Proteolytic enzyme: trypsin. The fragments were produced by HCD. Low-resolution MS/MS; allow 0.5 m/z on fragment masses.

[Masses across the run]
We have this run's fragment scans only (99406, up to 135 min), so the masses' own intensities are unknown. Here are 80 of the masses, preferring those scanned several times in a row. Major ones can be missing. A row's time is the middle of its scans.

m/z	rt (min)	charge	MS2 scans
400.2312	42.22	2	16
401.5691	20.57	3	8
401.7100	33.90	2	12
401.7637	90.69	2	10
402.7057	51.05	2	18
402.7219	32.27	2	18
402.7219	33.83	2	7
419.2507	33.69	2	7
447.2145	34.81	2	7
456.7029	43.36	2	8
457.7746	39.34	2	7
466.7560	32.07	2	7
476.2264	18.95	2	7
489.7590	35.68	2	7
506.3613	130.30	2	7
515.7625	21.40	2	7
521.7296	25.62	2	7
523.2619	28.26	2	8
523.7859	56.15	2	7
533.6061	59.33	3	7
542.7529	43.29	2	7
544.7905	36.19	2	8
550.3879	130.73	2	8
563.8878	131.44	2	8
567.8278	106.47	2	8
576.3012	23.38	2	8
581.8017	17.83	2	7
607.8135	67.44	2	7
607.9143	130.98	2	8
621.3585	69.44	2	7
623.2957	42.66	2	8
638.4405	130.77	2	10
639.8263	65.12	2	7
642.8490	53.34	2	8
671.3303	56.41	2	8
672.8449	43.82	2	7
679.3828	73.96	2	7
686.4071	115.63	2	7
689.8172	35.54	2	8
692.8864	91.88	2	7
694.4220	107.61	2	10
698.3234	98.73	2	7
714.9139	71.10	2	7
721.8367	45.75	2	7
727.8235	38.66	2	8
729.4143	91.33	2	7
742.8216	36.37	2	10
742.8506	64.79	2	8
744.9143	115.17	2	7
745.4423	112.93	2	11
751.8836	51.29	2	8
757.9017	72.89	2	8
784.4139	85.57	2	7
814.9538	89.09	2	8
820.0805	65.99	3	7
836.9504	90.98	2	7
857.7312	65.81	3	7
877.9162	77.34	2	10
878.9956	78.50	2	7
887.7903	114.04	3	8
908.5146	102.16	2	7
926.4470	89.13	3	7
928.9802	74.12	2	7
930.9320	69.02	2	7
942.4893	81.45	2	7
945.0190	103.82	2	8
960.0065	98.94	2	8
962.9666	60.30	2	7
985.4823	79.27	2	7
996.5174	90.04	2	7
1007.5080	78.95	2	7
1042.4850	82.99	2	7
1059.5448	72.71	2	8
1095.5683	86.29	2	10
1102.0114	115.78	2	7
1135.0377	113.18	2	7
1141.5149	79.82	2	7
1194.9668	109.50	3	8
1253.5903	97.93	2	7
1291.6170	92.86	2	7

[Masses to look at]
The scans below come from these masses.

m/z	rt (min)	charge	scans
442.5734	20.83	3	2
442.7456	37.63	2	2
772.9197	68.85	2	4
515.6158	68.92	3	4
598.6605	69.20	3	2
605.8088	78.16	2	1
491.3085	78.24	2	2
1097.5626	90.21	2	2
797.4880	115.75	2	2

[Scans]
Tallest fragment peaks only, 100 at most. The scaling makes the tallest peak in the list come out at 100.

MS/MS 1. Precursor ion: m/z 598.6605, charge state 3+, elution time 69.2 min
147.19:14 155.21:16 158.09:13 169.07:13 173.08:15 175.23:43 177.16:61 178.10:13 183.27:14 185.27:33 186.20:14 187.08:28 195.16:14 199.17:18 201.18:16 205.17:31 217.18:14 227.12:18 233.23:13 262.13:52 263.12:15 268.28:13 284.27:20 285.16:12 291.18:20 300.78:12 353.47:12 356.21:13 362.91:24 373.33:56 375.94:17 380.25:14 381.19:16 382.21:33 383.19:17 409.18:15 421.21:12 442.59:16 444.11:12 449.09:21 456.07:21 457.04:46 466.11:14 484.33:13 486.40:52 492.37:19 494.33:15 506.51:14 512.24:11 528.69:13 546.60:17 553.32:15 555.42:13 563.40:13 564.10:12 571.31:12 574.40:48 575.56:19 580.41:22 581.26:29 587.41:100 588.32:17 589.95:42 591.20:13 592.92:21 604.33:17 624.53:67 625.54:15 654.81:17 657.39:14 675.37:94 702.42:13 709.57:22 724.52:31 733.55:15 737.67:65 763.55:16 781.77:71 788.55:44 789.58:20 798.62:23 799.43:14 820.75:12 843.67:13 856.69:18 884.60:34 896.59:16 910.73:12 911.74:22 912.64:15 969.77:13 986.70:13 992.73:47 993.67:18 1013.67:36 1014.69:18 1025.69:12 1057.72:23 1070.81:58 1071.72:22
Fragment matches: 175.23 is y1, 373.33 is y3, 486.40 is y4, 587.41 is y5, 724.52 is y6, 456.07 is y8 2+, 1057.72 is y9, 553.32 is b5, 624.53 is b6, 737.67 is b7, 884.60 is b8, 1013.67 is b9, 1070.81 is b10, 604.33 is b11 2+, 763.55 is y7-H2O, 709.57 is a7, 588.32 is y5 isotope, 625.54 is b6 isotope, 1014.69 is b9 isotope, 1071.72 is b10 isotope
Top hit: RPEVAALFEGHTLPTR
Est. probability: 99%

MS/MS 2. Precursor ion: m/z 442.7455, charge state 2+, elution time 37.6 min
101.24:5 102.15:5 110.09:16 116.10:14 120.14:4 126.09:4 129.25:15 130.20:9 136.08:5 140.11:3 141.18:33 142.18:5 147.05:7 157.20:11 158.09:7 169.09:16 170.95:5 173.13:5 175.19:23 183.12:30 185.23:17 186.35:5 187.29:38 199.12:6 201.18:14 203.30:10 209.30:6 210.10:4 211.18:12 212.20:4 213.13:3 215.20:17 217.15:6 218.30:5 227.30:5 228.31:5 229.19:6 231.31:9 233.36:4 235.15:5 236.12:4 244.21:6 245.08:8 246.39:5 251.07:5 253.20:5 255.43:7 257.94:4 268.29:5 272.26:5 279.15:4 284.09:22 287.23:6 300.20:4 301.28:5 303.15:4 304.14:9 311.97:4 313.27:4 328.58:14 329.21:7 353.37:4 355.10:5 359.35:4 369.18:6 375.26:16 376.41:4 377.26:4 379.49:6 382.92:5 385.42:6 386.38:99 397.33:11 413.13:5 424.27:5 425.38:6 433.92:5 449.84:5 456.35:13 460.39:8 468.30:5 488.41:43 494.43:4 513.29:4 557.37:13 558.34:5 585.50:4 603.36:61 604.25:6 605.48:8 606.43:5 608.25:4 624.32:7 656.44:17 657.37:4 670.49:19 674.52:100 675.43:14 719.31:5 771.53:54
Fragment matches: 175.19 is y1, 304.14 is y2, 375.26 is y3, 488.41 is y4, 603.36 is y5, 674.52 is y6, 771.53 is y7, 386.38 is y7 2+, 211.18 is b2, 397.33 is b4, 157.20 is y1-H2O, 287.23 is y2-NH3, 656.44 is y6-H2O, 183.12 is a2, 376.41 is y3 isotope, 604.25 is y5 isotope, 675.43 is y6 isotope
Top hit: LPADIAER
Est. probability: 99%

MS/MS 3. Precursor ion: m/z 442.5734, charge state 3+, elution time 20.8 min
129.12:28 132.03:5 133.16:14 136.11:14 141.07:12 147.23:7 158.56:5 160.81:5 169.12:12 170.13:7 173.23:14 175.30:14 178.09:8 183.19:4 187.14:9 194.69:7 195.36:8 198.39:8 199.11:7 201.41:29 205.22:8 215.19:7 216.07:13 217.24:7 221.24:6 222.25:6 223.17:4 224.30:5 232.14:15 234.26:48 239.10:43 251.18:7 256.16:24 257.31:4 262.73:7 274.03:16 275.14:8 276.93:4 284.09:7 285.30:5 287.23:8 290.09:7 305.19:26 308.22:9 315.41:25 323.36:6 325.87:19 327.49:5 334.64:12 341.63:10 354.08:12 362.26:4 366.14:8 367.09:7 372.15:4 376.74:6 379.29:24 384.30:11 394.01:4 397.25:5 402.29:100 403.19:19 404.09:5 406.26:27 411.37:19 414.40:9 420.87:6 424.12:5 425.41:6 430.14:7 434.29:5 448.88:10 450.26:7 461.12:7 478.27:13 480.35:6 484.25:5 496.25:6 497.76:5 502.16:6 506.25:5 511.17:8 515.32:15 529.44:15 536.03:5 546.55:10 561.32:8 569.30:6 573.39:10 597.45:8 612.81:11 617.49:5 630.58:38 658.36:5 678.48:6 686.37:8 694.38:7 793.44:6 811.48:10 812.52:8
Fragment matches: 147.23 is y1, 234.26 is y2, 305.19 is y3, 402.29 is y4, 515.32 is y5, 480.35 is y9 2+, 612.81 is y11 2+, 239.10 is b2, 496.25 is b4, 597.45 is b5, 811.48 is b7, 406.26 is b7 2+, 129.12 is y1-H2O, 287.23 is y3-H2O, 384.30 is y4-H2O, 478.27 is b4-H2O, 793.44 is b7-H2O, 403.19 is y4 isotope
Top hit: THKETVDIPASK
Est. probability: 99%

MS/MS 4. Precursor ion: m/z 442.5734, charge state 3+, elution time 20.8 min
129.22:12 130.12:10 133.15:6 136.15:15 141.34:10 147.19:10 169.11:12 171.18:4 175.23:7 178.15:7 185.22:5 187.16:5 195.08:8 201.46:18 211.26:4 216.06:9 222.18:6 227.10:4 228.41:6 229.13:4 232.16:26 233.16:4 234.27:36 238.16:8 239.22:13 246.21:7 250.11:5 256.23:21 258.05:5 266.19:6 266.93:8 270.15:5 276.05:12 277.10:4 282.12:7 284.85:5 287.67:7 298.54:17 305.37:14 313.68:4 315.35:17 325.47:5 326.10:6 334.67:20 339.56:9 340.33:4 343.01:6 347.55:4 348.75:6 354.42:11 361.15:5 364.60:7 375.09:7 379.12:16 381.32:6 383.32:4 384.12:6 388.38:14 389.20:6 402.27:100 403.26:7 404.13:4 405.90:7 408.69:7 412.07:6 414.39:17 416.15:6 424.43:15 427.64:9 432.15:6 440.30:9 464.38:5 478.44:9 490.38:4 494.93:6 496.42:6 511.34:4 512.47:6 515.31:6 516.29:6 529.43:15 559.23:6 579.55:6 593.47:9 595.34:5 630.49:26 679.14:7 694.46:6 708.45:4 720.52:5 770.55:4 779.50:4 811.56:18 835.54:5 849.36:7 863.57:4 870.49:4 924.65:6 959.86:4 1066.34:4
Same precursor as scan 3 and at about the same time. Shared peaks include that scan's b2, b4, b7, y1, y2, y3 and y4.
Fragment matches: 147.19 is y1, 234.27 is y2, 305.37 is y3, 402.27 is y4, 630.49 is y6, 239.22 is b2, 496.42 is b4, 348.75 is b6 2+, 811.56 is b7, 924.65 is b8, 511.34 is b9 2+, 129.22 is y1-H2O, 478.44 is b4-H2O, 211.26 is a2, 403.26 is y4 isotope
Top hit: THKETVDIPASK
Est. probability: 99%

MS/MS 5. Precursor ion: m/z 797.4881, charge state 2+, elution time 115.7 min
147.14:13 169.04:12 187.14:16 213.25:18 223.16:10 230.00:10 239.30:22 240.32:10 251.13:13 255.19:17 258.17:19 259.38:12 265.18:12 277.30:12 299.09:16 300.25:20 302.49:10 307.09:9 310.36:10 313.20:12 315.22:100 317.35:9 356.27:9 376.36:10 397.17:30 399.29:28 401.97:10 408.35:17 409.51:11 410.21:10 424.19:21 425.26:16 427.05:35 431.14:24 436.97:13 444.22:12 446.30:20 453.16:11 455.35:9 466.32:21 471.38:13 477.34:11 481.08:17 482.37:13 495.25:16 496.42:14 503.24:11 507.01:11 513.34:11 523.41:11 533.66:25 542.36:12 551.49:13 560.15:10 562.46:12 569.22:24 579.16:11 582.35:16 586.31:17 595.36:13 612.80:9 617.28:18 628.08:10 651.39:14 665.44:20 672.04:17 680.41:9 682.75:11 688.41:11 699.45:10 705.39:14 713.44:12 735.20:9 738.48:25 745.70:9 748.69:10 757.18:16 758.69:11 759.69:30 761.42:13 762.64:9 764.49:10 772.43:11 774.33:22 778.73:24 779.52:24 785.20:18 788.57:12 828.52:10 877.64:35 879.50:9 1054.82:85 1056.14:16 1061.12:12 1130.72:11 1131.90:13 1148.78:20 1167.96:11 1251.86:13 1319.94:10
Fragment matches: 147.14 is y1, 315.22 is y3, 513.34 is y5, 1054.82 is y9, 427.05 is b4, 310.36 is b3-H2O, 187.14 is a2, 300.25 is a3, 651.39 is b6-H2O or y6-H2O, 779.52 is b7-H2O or y7-H2O, 788.57 is precursor-H2O 2+
Top hit: TLIVLEKQRPTPAK
Est. probability: 30%

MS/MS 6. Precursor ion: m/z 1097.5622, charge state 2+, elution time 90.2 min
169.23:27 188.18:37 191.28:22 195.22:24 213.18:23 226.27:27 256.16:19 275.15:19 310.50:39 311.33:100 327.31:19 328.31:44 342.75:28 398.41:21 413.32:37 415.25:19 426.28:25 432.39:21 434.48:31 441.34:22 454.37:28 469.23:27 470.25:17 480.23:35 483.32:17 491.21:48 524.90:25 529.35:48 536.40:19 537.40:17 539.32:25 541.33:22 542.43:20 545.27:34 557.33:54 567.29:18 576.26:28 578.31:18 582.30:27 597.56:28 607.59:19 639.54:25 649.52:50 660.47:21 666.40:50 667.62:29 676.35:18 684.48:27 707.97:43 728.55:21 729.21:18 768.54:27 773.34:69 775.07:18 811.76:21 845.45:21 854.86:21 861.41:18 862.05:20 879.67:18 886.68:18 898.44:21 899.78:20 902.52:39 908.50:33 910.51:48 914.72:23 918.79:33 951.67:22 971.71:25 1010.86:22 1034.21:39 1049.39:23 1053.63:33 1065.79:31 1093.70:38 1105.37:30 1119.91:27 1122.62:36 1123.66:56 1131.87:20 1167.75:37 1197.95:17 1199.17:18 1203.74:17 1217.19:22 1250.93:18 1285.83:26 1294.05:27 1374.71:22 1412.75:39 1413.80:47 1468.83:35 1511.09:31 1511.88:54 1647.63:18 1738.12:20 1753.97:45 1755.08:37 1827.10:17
Fragment matches: 951.67 is y10, 1065.79 is y11, 1122.62 is y12, 1753.97 is y19, 328.31 is b3, 441.34 is b4, 684.48 is b7, 567.29 is b6-H2O, 666.40 is b7-H2O, 1468.83 is b16-H2O, 1755.08 is y19 isotope
Top hit: IITIGSVVGTMGNGGQ[+0.9840]ANYAAAK
Est. probability: 40%
Close rivals: IITIGSVVGTMGN[+0.9840]GGQANYAAAK, 40%; IITIGSVVGTMGNGGQAN[+0.9840]YAAAK, 10%
The doubt is over which residue is modified.

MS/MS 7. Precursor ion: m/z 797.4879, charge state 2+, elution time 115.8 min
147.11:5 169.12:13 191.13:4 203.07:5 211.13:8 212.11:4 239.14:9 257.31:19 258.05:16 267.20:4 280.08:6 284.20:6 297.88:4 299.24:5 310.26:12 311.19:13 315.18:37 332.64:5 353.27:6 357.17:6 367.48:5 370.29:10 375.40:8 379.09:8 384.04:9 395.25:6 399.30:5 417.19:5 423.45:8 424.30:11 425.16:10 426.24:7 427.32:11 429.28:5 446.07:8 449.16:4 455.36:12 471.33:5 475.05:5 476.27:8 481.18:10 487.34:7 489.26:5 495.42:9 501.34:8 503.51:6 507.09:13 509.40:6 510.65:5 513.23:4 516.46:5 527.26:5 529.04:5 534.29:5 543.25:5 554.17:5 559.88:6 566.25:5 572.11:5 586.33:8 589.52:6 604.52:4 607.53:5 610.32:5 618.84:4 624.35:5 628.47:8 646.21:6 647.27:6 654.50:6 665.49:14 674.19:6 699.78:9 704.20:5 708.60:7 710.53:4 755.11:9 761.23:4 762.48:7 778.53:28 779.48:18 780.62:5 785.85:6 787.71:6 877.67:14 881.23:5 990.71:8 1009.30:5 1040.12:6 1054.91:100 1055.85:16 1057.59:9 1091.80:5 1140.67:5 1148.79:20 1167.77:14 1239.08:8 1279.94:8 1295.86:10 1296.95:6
Fragment matches: 147.11 is y1, 315.18 is y3, 513.23 is y5, 1054.91 is y9, 1167.77 is y10, 427.32 is b4, 1279.94 is b11, 495.42 is y5-H2O, 310.26 is b3-H2O, 1055.85 is y9 isotope
Top hit: TLIVLEKQRPTPAK
Est. probability: 40%

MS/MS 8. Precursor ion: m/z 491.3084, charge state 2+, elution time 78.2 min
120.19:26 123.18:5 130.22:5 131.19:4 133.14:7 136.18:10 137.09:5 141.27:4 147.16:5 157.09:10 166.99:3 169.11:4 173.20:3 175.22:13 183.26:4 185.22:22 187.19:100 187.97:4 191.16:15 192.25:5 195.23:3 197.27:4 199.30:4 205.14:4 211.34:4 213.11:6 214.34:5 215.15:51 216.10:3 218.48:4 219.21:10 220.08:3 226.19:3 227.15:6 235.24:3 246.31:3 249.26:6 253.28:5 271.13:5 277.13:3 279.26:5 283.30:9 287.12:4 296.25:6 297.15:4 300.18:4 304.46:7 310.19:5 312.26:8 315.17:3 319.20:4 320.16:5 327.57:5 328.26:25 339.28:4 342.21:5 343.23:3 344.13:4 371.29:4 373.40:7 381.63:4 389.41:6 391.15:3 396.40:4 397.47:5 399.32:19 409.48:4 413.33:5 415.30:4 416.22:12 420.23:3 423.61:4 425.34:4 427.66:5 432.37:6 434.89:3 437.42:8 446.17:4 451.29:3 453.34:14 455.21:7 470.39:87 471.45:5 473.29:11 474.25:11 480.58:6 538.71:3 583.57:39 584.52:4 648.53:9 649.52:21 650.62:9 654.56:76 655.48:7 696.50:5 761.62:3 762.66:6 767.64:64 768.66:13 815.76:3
Fragment matches: 175.22 is y1, 373.40 is y3, 470.39 is y4, 583.57 is y5, 654.56 is y6, 767.64 is y7, 215.15 is b2, 328.26 is b3, 399.32 is b4, 453.34 is y4-NH3, 197.27 is b2-H2O, 187.19 is a2, 471.45 is y4 isotope, 584.52 is y5 isotope, 655.48 is y6 isotope, 768.66 is y7 isotope
Top hit: DVLALPVVR
Est. probability: 99%

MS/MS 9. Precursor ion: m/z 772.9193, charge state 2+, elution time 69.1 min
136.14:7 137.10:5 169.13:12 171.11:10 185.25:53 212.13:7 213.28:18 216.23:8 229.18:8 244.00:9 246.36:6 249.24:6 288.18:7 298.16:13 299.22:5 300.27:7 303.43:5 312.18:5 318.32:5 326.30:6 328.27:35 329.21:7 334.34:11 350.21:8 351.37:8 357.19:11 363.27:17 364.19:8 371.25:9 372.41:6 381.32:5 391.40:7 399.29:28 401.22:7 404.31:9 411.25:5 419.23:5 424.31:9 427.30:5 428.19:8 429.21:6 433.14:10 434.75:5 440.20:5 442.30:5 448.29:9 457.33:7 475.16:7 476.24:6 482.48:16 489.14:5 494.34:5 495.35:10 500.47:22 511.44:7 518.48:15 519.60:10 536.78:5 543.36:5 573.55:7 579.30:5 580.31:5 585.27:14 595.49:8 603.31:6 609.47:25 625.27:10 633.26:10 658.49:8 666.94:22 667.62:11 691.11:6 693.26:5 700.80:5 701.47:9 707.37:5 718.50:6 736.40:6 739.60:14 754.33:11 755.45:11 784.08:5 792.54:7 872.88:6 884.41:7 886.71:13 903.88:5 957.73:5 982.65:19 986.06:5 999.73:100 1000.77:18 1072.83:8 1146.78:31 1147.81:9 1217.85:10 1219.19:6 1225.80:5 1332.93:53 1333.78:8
Fragment matches: 999.73 is y8, 500.47 is y8 2+, 1146.78 is y9, 1217.85 is y10, 609.47 is y10 2+, 1332.93 is y11, 666.94 is y11 2+, 213.28 is b2, 328.27 is b3, 399.29 is b4, 982.65 is y8-NH3, 381.32 is b4-H2O, 185.25 is a2, 300.27 is a3, 518.48 is a5, 1000.77 is y8 isotope, 1147.81 is y9 isotope, 1333.78 is y11 isotope
Top hit: VIDAFPIRKEDEL
Est. probability: 99%

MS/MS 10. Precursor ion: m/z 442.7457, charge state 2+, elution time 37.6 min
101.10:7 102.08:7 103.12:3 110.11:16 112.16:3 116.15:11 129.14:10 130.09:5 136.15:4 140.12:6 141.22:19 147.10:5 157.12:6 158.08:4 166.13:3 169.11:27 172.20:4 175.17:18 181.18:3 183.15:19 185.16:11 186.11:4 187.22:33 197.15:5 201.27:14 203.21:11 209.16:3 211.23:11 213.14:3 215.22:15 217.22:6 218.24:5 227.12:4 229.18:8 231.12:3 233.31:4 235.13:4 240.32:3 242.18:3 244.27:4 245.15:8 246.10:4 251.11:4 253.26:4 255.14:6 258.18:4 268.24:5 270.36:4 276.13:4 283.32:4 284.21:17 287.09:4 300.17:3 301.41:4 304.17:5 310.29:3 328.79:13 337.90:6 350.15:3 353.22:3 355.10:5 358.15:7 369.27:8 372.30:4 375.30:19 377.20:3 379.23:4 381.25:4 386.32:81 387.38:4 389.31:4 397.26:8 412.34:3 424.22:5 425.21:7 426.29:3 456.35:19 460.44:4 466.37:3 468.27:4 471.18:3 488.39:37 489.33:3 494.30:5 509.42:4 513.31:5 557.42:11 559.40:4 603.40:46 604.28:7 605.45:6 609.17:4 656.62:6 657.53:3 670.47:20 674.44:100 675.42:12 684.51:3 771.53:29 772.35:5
Same precursor as scan 2 and at about the same time. Shared peaks include scan 2's y1, y2, y3, y4, y5, y6, y7 and y7 2+.
Fragment matches: 175.17 is y1, 304.17 is y2, 375.30 is y3, 488.39 is y4, 603.40 is y5, 674.44 is y6, 771.53 is y7, 386.32 is y7 2+, 211.23 is b2, 397.26 is b4, 328.79 is y6-H2O 2+, 379.23 is b4-H2O, 183.15 is a2, 489.33 is y4 isotope, 604.28 is y5 isotope, 675.42 is y6 isotope, 772.35 is y7 isotope
Top hit: LPADIAER
Est. probability: 99%

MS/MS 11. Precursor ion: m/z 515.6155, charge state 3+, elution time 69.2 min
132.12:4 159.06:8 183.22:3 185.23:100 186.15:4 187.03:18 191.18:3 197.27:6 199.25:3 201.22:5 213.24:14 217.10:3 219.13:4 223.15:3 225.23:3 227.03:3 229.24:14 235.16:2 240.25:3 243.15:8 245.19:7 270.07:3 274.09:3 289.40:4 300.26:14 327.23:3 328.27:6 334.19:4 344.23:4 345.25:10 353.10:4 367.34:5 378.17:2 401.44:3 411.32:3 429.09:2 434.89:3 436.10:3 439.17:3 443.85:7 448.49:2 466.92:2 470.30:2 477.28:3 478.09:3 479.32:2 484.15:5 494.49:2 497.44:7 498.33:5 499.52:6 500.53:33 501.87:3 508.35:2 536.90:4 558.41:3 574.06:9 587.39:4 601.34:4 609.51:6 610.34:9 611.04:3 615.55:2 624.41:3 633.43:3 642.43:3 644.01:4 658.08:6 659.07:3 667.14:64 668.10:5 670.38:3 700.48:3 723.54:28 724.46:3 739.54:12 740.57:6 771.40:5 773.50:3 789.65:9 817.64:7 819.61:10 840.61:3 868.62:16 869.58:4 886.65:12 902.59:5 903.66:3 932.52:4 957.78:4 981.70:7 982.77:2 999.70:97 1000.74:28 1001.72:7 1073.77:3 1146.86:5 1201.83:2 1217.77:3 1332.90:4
Same neutral mass as scan 9, at another charge and at about the same time. The peaks in common include scan 9's b3, y8, y8 2+, y9, y10, y10 2+, y11 and y11 2+.
Fragment matches: 132.12 is y1, 633.43 is y5, 789.65 is y6, 902.59 is y7, 999.70 is y8, 500.53 is y8 2+, 1146.86 is y9, 574.06 is y9 2+, 1217.77 is y10, 609.51 is y10 2+, 1332.90 is y11, 667.14 is y11 2+, 723.54 is y12 2+, 213.24 is b2, 328.27 is b3, 243.15 is y2-H2O, 185.23 is a2, 300.26 is a3, 903.66 is y7 isotope, 1000.74 is y8 isotope
Top hit: VIDAFPIRKEDEL
Est. probability: 99%

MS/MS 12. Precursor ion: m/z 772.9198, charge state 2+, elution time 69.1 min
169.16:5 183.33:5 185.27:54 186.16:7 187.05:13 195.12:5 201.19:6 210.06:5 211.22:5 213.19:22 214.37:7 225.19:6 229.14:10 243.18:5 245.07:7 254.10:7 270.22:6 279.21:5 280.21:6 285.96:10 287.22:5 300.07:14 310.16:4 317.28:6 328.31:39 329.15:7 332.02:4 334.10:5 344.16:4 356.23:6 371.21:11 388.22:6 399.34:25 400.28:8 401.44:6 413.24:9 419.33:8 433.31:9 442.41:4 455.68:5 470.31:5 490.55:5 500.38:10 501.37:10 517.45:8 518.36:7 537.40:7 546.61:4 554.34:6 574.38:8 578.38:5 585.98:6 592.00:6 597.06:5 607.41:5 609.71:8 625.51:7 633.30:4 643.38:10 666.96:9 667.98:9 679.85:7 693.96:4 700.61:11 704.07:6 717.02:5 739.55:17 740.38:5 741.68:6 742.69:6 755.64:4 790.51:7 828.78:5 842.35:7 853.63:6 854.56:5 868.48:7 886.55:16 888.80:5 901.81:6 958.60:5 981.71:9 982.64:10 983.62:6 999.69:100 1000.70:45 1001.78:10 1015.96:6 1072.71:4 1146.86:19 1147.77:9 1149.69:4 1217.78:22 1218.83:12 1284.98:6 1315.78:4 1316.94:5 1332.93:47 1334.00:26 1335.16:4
Same neutral mass as scan 11, at another charge and at about the same time. Recurring here: that scan's b3, y5, y8, y8 2+, y9, y10, y11 and y11 2+.
Fragment matches: 633.30 is y5, 999.69 is y8, 500.38 is y8 2+, 1146.86 is y9, 1217.78 is y10, 1332.93 is y11, 666.96 is y11 2+, 213.19 is b2, 328.31 is b3, 399.34 is b4, 643.38 is b6, 1284.98 is b11, 243.18 is y2-H2O, 981.71 is y8-H2O, 982.64 is y8-NH3, 1315.78 is y11-NH3, 195.12 is b2-H2O, 310.16 is b3-H2O, 625.51 is b6-H2O, 185.27 is a2, 300.07 is a3, 371.21 is a4, 400.28 is b4 isotope, 983.62 is y8-NH3 isotope, 1000.70 is y8 isotope, 1147.77 is y9 isotope, 1218.83 is y10 isotope, 1334.00 is y11 isotope
Top hit: VIDAFPIRKEDEL
Est. probability: 99%

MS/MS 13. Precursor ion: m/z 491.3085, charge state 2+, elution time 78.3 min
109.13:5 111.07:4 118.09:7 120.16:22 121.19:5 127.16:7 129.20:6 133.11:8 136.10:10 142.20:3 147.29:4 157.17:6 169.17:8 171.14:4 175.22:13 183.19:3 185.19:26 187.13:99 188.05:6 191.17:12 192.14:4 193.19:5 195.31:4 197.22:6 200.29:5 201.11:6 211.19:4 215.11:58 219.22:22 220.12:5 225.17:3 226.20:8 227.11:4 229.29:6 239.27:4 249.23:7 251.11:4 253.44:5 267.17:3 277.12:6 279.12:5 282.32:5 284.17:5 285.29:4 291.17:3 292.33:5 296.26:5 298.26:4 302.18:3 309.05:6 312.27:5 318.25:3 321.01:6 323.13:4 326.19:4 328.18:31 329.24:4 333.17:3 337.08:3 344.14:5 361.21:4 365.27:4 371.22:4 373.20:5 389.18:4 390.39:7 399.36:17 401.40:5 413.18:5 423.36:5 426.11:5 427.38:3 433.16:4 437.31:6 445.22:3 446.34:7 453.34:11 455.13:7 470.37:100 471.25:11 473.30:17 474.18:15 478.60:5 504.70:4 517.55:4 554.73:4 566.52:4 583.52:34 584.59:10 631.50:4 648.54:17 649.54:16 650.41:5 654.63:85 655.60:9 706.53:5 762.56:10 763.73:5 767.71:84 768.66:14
The same precursor as scan 8 and at about the same time. Recurring here: scan 8's b2, b3, b4, y1, y4, y5, y6 and y7.
Fragment matches: 175.22 is y1, 470.37 is y4, 583.52 is y5, 654.63 is y6, 767.71 is y7, 215.11 is b2, 328.18 is b3, 399.36 is b4, 453.34 is y4-NH3, 197.22 is b2-H2O, 187.13 is a2, 471.25 is y4 isotope, 584.59 is y5 isotope, 655.60 is y6 isotope, 768.66 is y7 isotope
Top hit: DVLALPVVR
Est. probability: 99%

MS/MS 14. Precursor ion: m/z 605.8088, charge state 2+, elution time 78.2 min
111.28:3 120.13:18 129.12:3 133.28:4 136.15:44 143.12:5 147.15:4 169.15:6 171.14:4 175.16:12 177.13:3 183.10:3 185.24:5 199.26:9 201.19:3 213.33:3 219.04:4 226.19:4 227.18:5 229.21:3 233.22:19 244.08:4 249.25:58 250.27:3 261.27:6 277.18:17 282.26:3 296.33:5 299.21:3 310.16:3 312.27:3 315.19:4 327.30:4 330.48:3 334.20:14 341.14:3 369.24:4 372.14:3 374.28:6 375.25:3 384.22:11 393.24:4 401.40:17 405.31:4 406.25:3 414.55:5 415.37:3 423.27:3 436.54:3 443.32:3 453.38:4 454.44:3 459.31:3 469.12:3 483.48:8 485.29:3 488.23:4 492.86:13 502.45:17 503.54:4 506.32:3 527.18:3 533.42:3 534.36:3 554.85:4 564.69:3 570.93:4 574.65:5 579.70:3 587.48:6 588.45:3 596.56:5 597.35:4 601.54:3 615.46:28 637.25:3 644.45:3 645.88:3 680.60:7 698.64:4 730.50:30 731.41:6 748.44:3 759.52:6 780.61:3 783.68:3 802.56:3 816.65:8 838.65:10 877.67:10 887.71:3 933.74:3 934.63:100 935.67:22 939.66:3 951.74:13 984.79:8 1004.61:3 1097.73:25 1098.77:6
Fragment matches: 175.16 is y1, 401.40 is y3, 502.45 is y4, 615.46 is y5, 730.50 is y6, 877.67 is y7, 934.63 is y8, 1097.73 is y9, 277.18 is b2, 334.20 is b3, 384.22 is y3-NH3, 249.25 is a2, 453.38 is a4, 120.13 is F immonium, 136.15 is Y immonium, 503.54 is y4 isotope, 731.41 is y6 isotope, 935.67 is y8 isotope, 1098.77 is y9 isotope
Top hit: IYGFDITPER
Est. probability: 99%

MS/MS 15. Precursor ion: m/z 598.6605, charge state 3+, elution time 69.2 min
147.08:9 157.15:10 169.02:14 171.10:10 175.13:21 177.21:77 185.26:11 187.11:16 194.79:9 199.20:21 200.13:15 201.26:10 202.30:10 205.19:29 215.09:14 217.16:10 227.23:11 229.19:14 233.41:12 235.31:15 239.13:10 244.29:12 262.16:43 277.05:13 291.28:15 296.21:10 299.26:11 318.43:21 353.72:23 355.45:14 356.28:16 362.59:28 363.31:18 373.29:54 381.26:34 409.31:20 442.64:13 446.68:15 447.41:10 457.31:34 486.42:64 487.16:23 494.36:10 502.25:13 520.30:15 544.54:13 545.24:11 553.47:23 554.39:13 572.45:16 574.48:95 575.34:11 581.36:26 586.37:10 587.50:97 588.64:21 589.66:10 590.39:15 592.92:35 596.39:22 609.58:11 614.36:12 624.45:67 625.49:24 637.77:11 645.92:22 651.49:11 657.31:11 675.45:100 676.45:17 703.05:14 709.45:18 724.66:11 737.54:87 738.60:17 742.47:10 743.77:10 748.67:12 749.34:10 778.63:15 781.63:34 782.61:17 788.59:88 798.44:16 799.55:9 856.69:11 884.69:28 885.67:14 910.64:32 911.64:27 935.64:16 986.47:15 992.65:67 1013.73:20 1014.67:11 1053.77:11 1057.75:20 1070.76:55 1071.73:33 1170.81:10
The same precursor as scan 1 and at about the same time. The peaks in common include scan 1's b8, b9, b10, y3, y4, y5, y6 and y9.
Fragment matches: 373.29 is y3, 486.42 is y4, 587.50 is y5, 724.66 is y6, 781.63 is y7, 910.64 is y8, 1057.75 is y9, 1170.81 is y10, 553.47 is b5, 624.45 is b6, 737.54 is b7, 884.69 is b8, 1013.73 is b9, 1070.76 is b10, 592.92 is precursor-H2O 3+, 588.64 is y5 isotope, 625.49 is b6 isotope, 738.60 is b7 isotope, 782.61 is y7 isotope, 885.67 is b8 isotope, 1014.67 is b9 isotope, 1071.73 is b10 isotope
Top hit: RPEVAALFEGHTLPTR
Est. probability: 99%

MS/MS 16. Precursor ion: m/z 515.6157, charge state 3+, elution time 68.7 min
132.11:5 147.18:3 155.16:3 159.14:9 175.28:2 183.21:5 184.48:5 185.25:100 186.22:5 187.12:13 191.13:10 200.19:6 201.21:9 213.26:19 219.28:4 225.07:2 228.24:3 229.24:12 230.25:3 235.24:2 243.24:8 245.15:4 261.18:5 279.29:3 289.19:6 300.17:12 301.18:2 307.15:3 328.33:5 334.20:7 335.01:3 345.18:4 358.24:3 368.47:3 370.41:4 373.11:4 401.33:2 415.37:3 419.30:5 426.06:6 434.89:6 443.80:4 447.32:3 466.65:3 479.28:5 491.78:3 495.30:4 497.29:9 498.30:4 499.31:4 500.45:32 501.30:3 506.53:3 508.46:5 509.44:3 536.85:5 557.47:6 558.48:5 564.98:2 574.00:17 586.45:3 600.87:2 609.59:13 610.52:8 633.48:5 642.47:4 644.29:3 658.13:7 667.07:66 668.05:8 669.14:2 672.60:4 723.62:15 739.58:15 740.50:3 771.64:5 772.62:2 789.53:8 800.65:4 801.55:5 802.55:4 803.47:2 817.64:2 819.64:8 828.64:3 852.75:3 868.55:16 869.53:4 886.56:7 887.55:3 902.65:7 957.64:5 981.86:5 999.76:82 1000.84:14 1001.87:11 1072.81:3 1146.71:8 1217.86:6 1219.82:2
Same neutral mass as scan 12, at another charge and at about the same time. The peaks in common include scan 12's b2, b3, y5, y8, y8 2+, y9, y10 and y11 2+.
Fragment matches: 132.11 is y1, 261.18 is y2, 633.48 is y5, 789.53 is y6, 902.65 is y7, 999.76 is y8, 500.45 is y8 2+, 1146.71 is y9, 574.00 is y9 2+, 1217.86 is y10, 609.59 is y10 2+, 667.07 is y11 2+, 723.62 is y12 2+, 213.26 is b2, 328.33 is b3, 243.24 is y2-H2O, 185.25 is a2, 300.17 is a3, 1000.84 is y8 isotope
Top hit: VIDAFPIRKEDEL
Est. probability: 99%

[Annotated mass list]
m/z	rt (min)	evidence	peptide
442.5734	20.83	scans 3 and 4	THKETVDIPASK
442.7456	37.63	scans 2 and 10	LPADIAER
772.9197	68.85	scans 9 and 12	VIDAFPIRKEDEL
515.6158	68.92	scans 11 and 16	VIDAFPIRKEDEL
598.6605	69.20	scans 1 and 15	RPEVAALFEGHTLPTR
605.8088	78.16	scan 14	IYGFDITPER
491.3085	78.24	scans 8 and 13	DVLALPVVR
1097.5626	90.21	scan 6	IITIGSVVGTMGNGGQ[+0.9840]ANYAAAK (site uncertain)
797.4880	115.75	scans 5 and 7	TLIVLEKQRPTPAK (only a guess)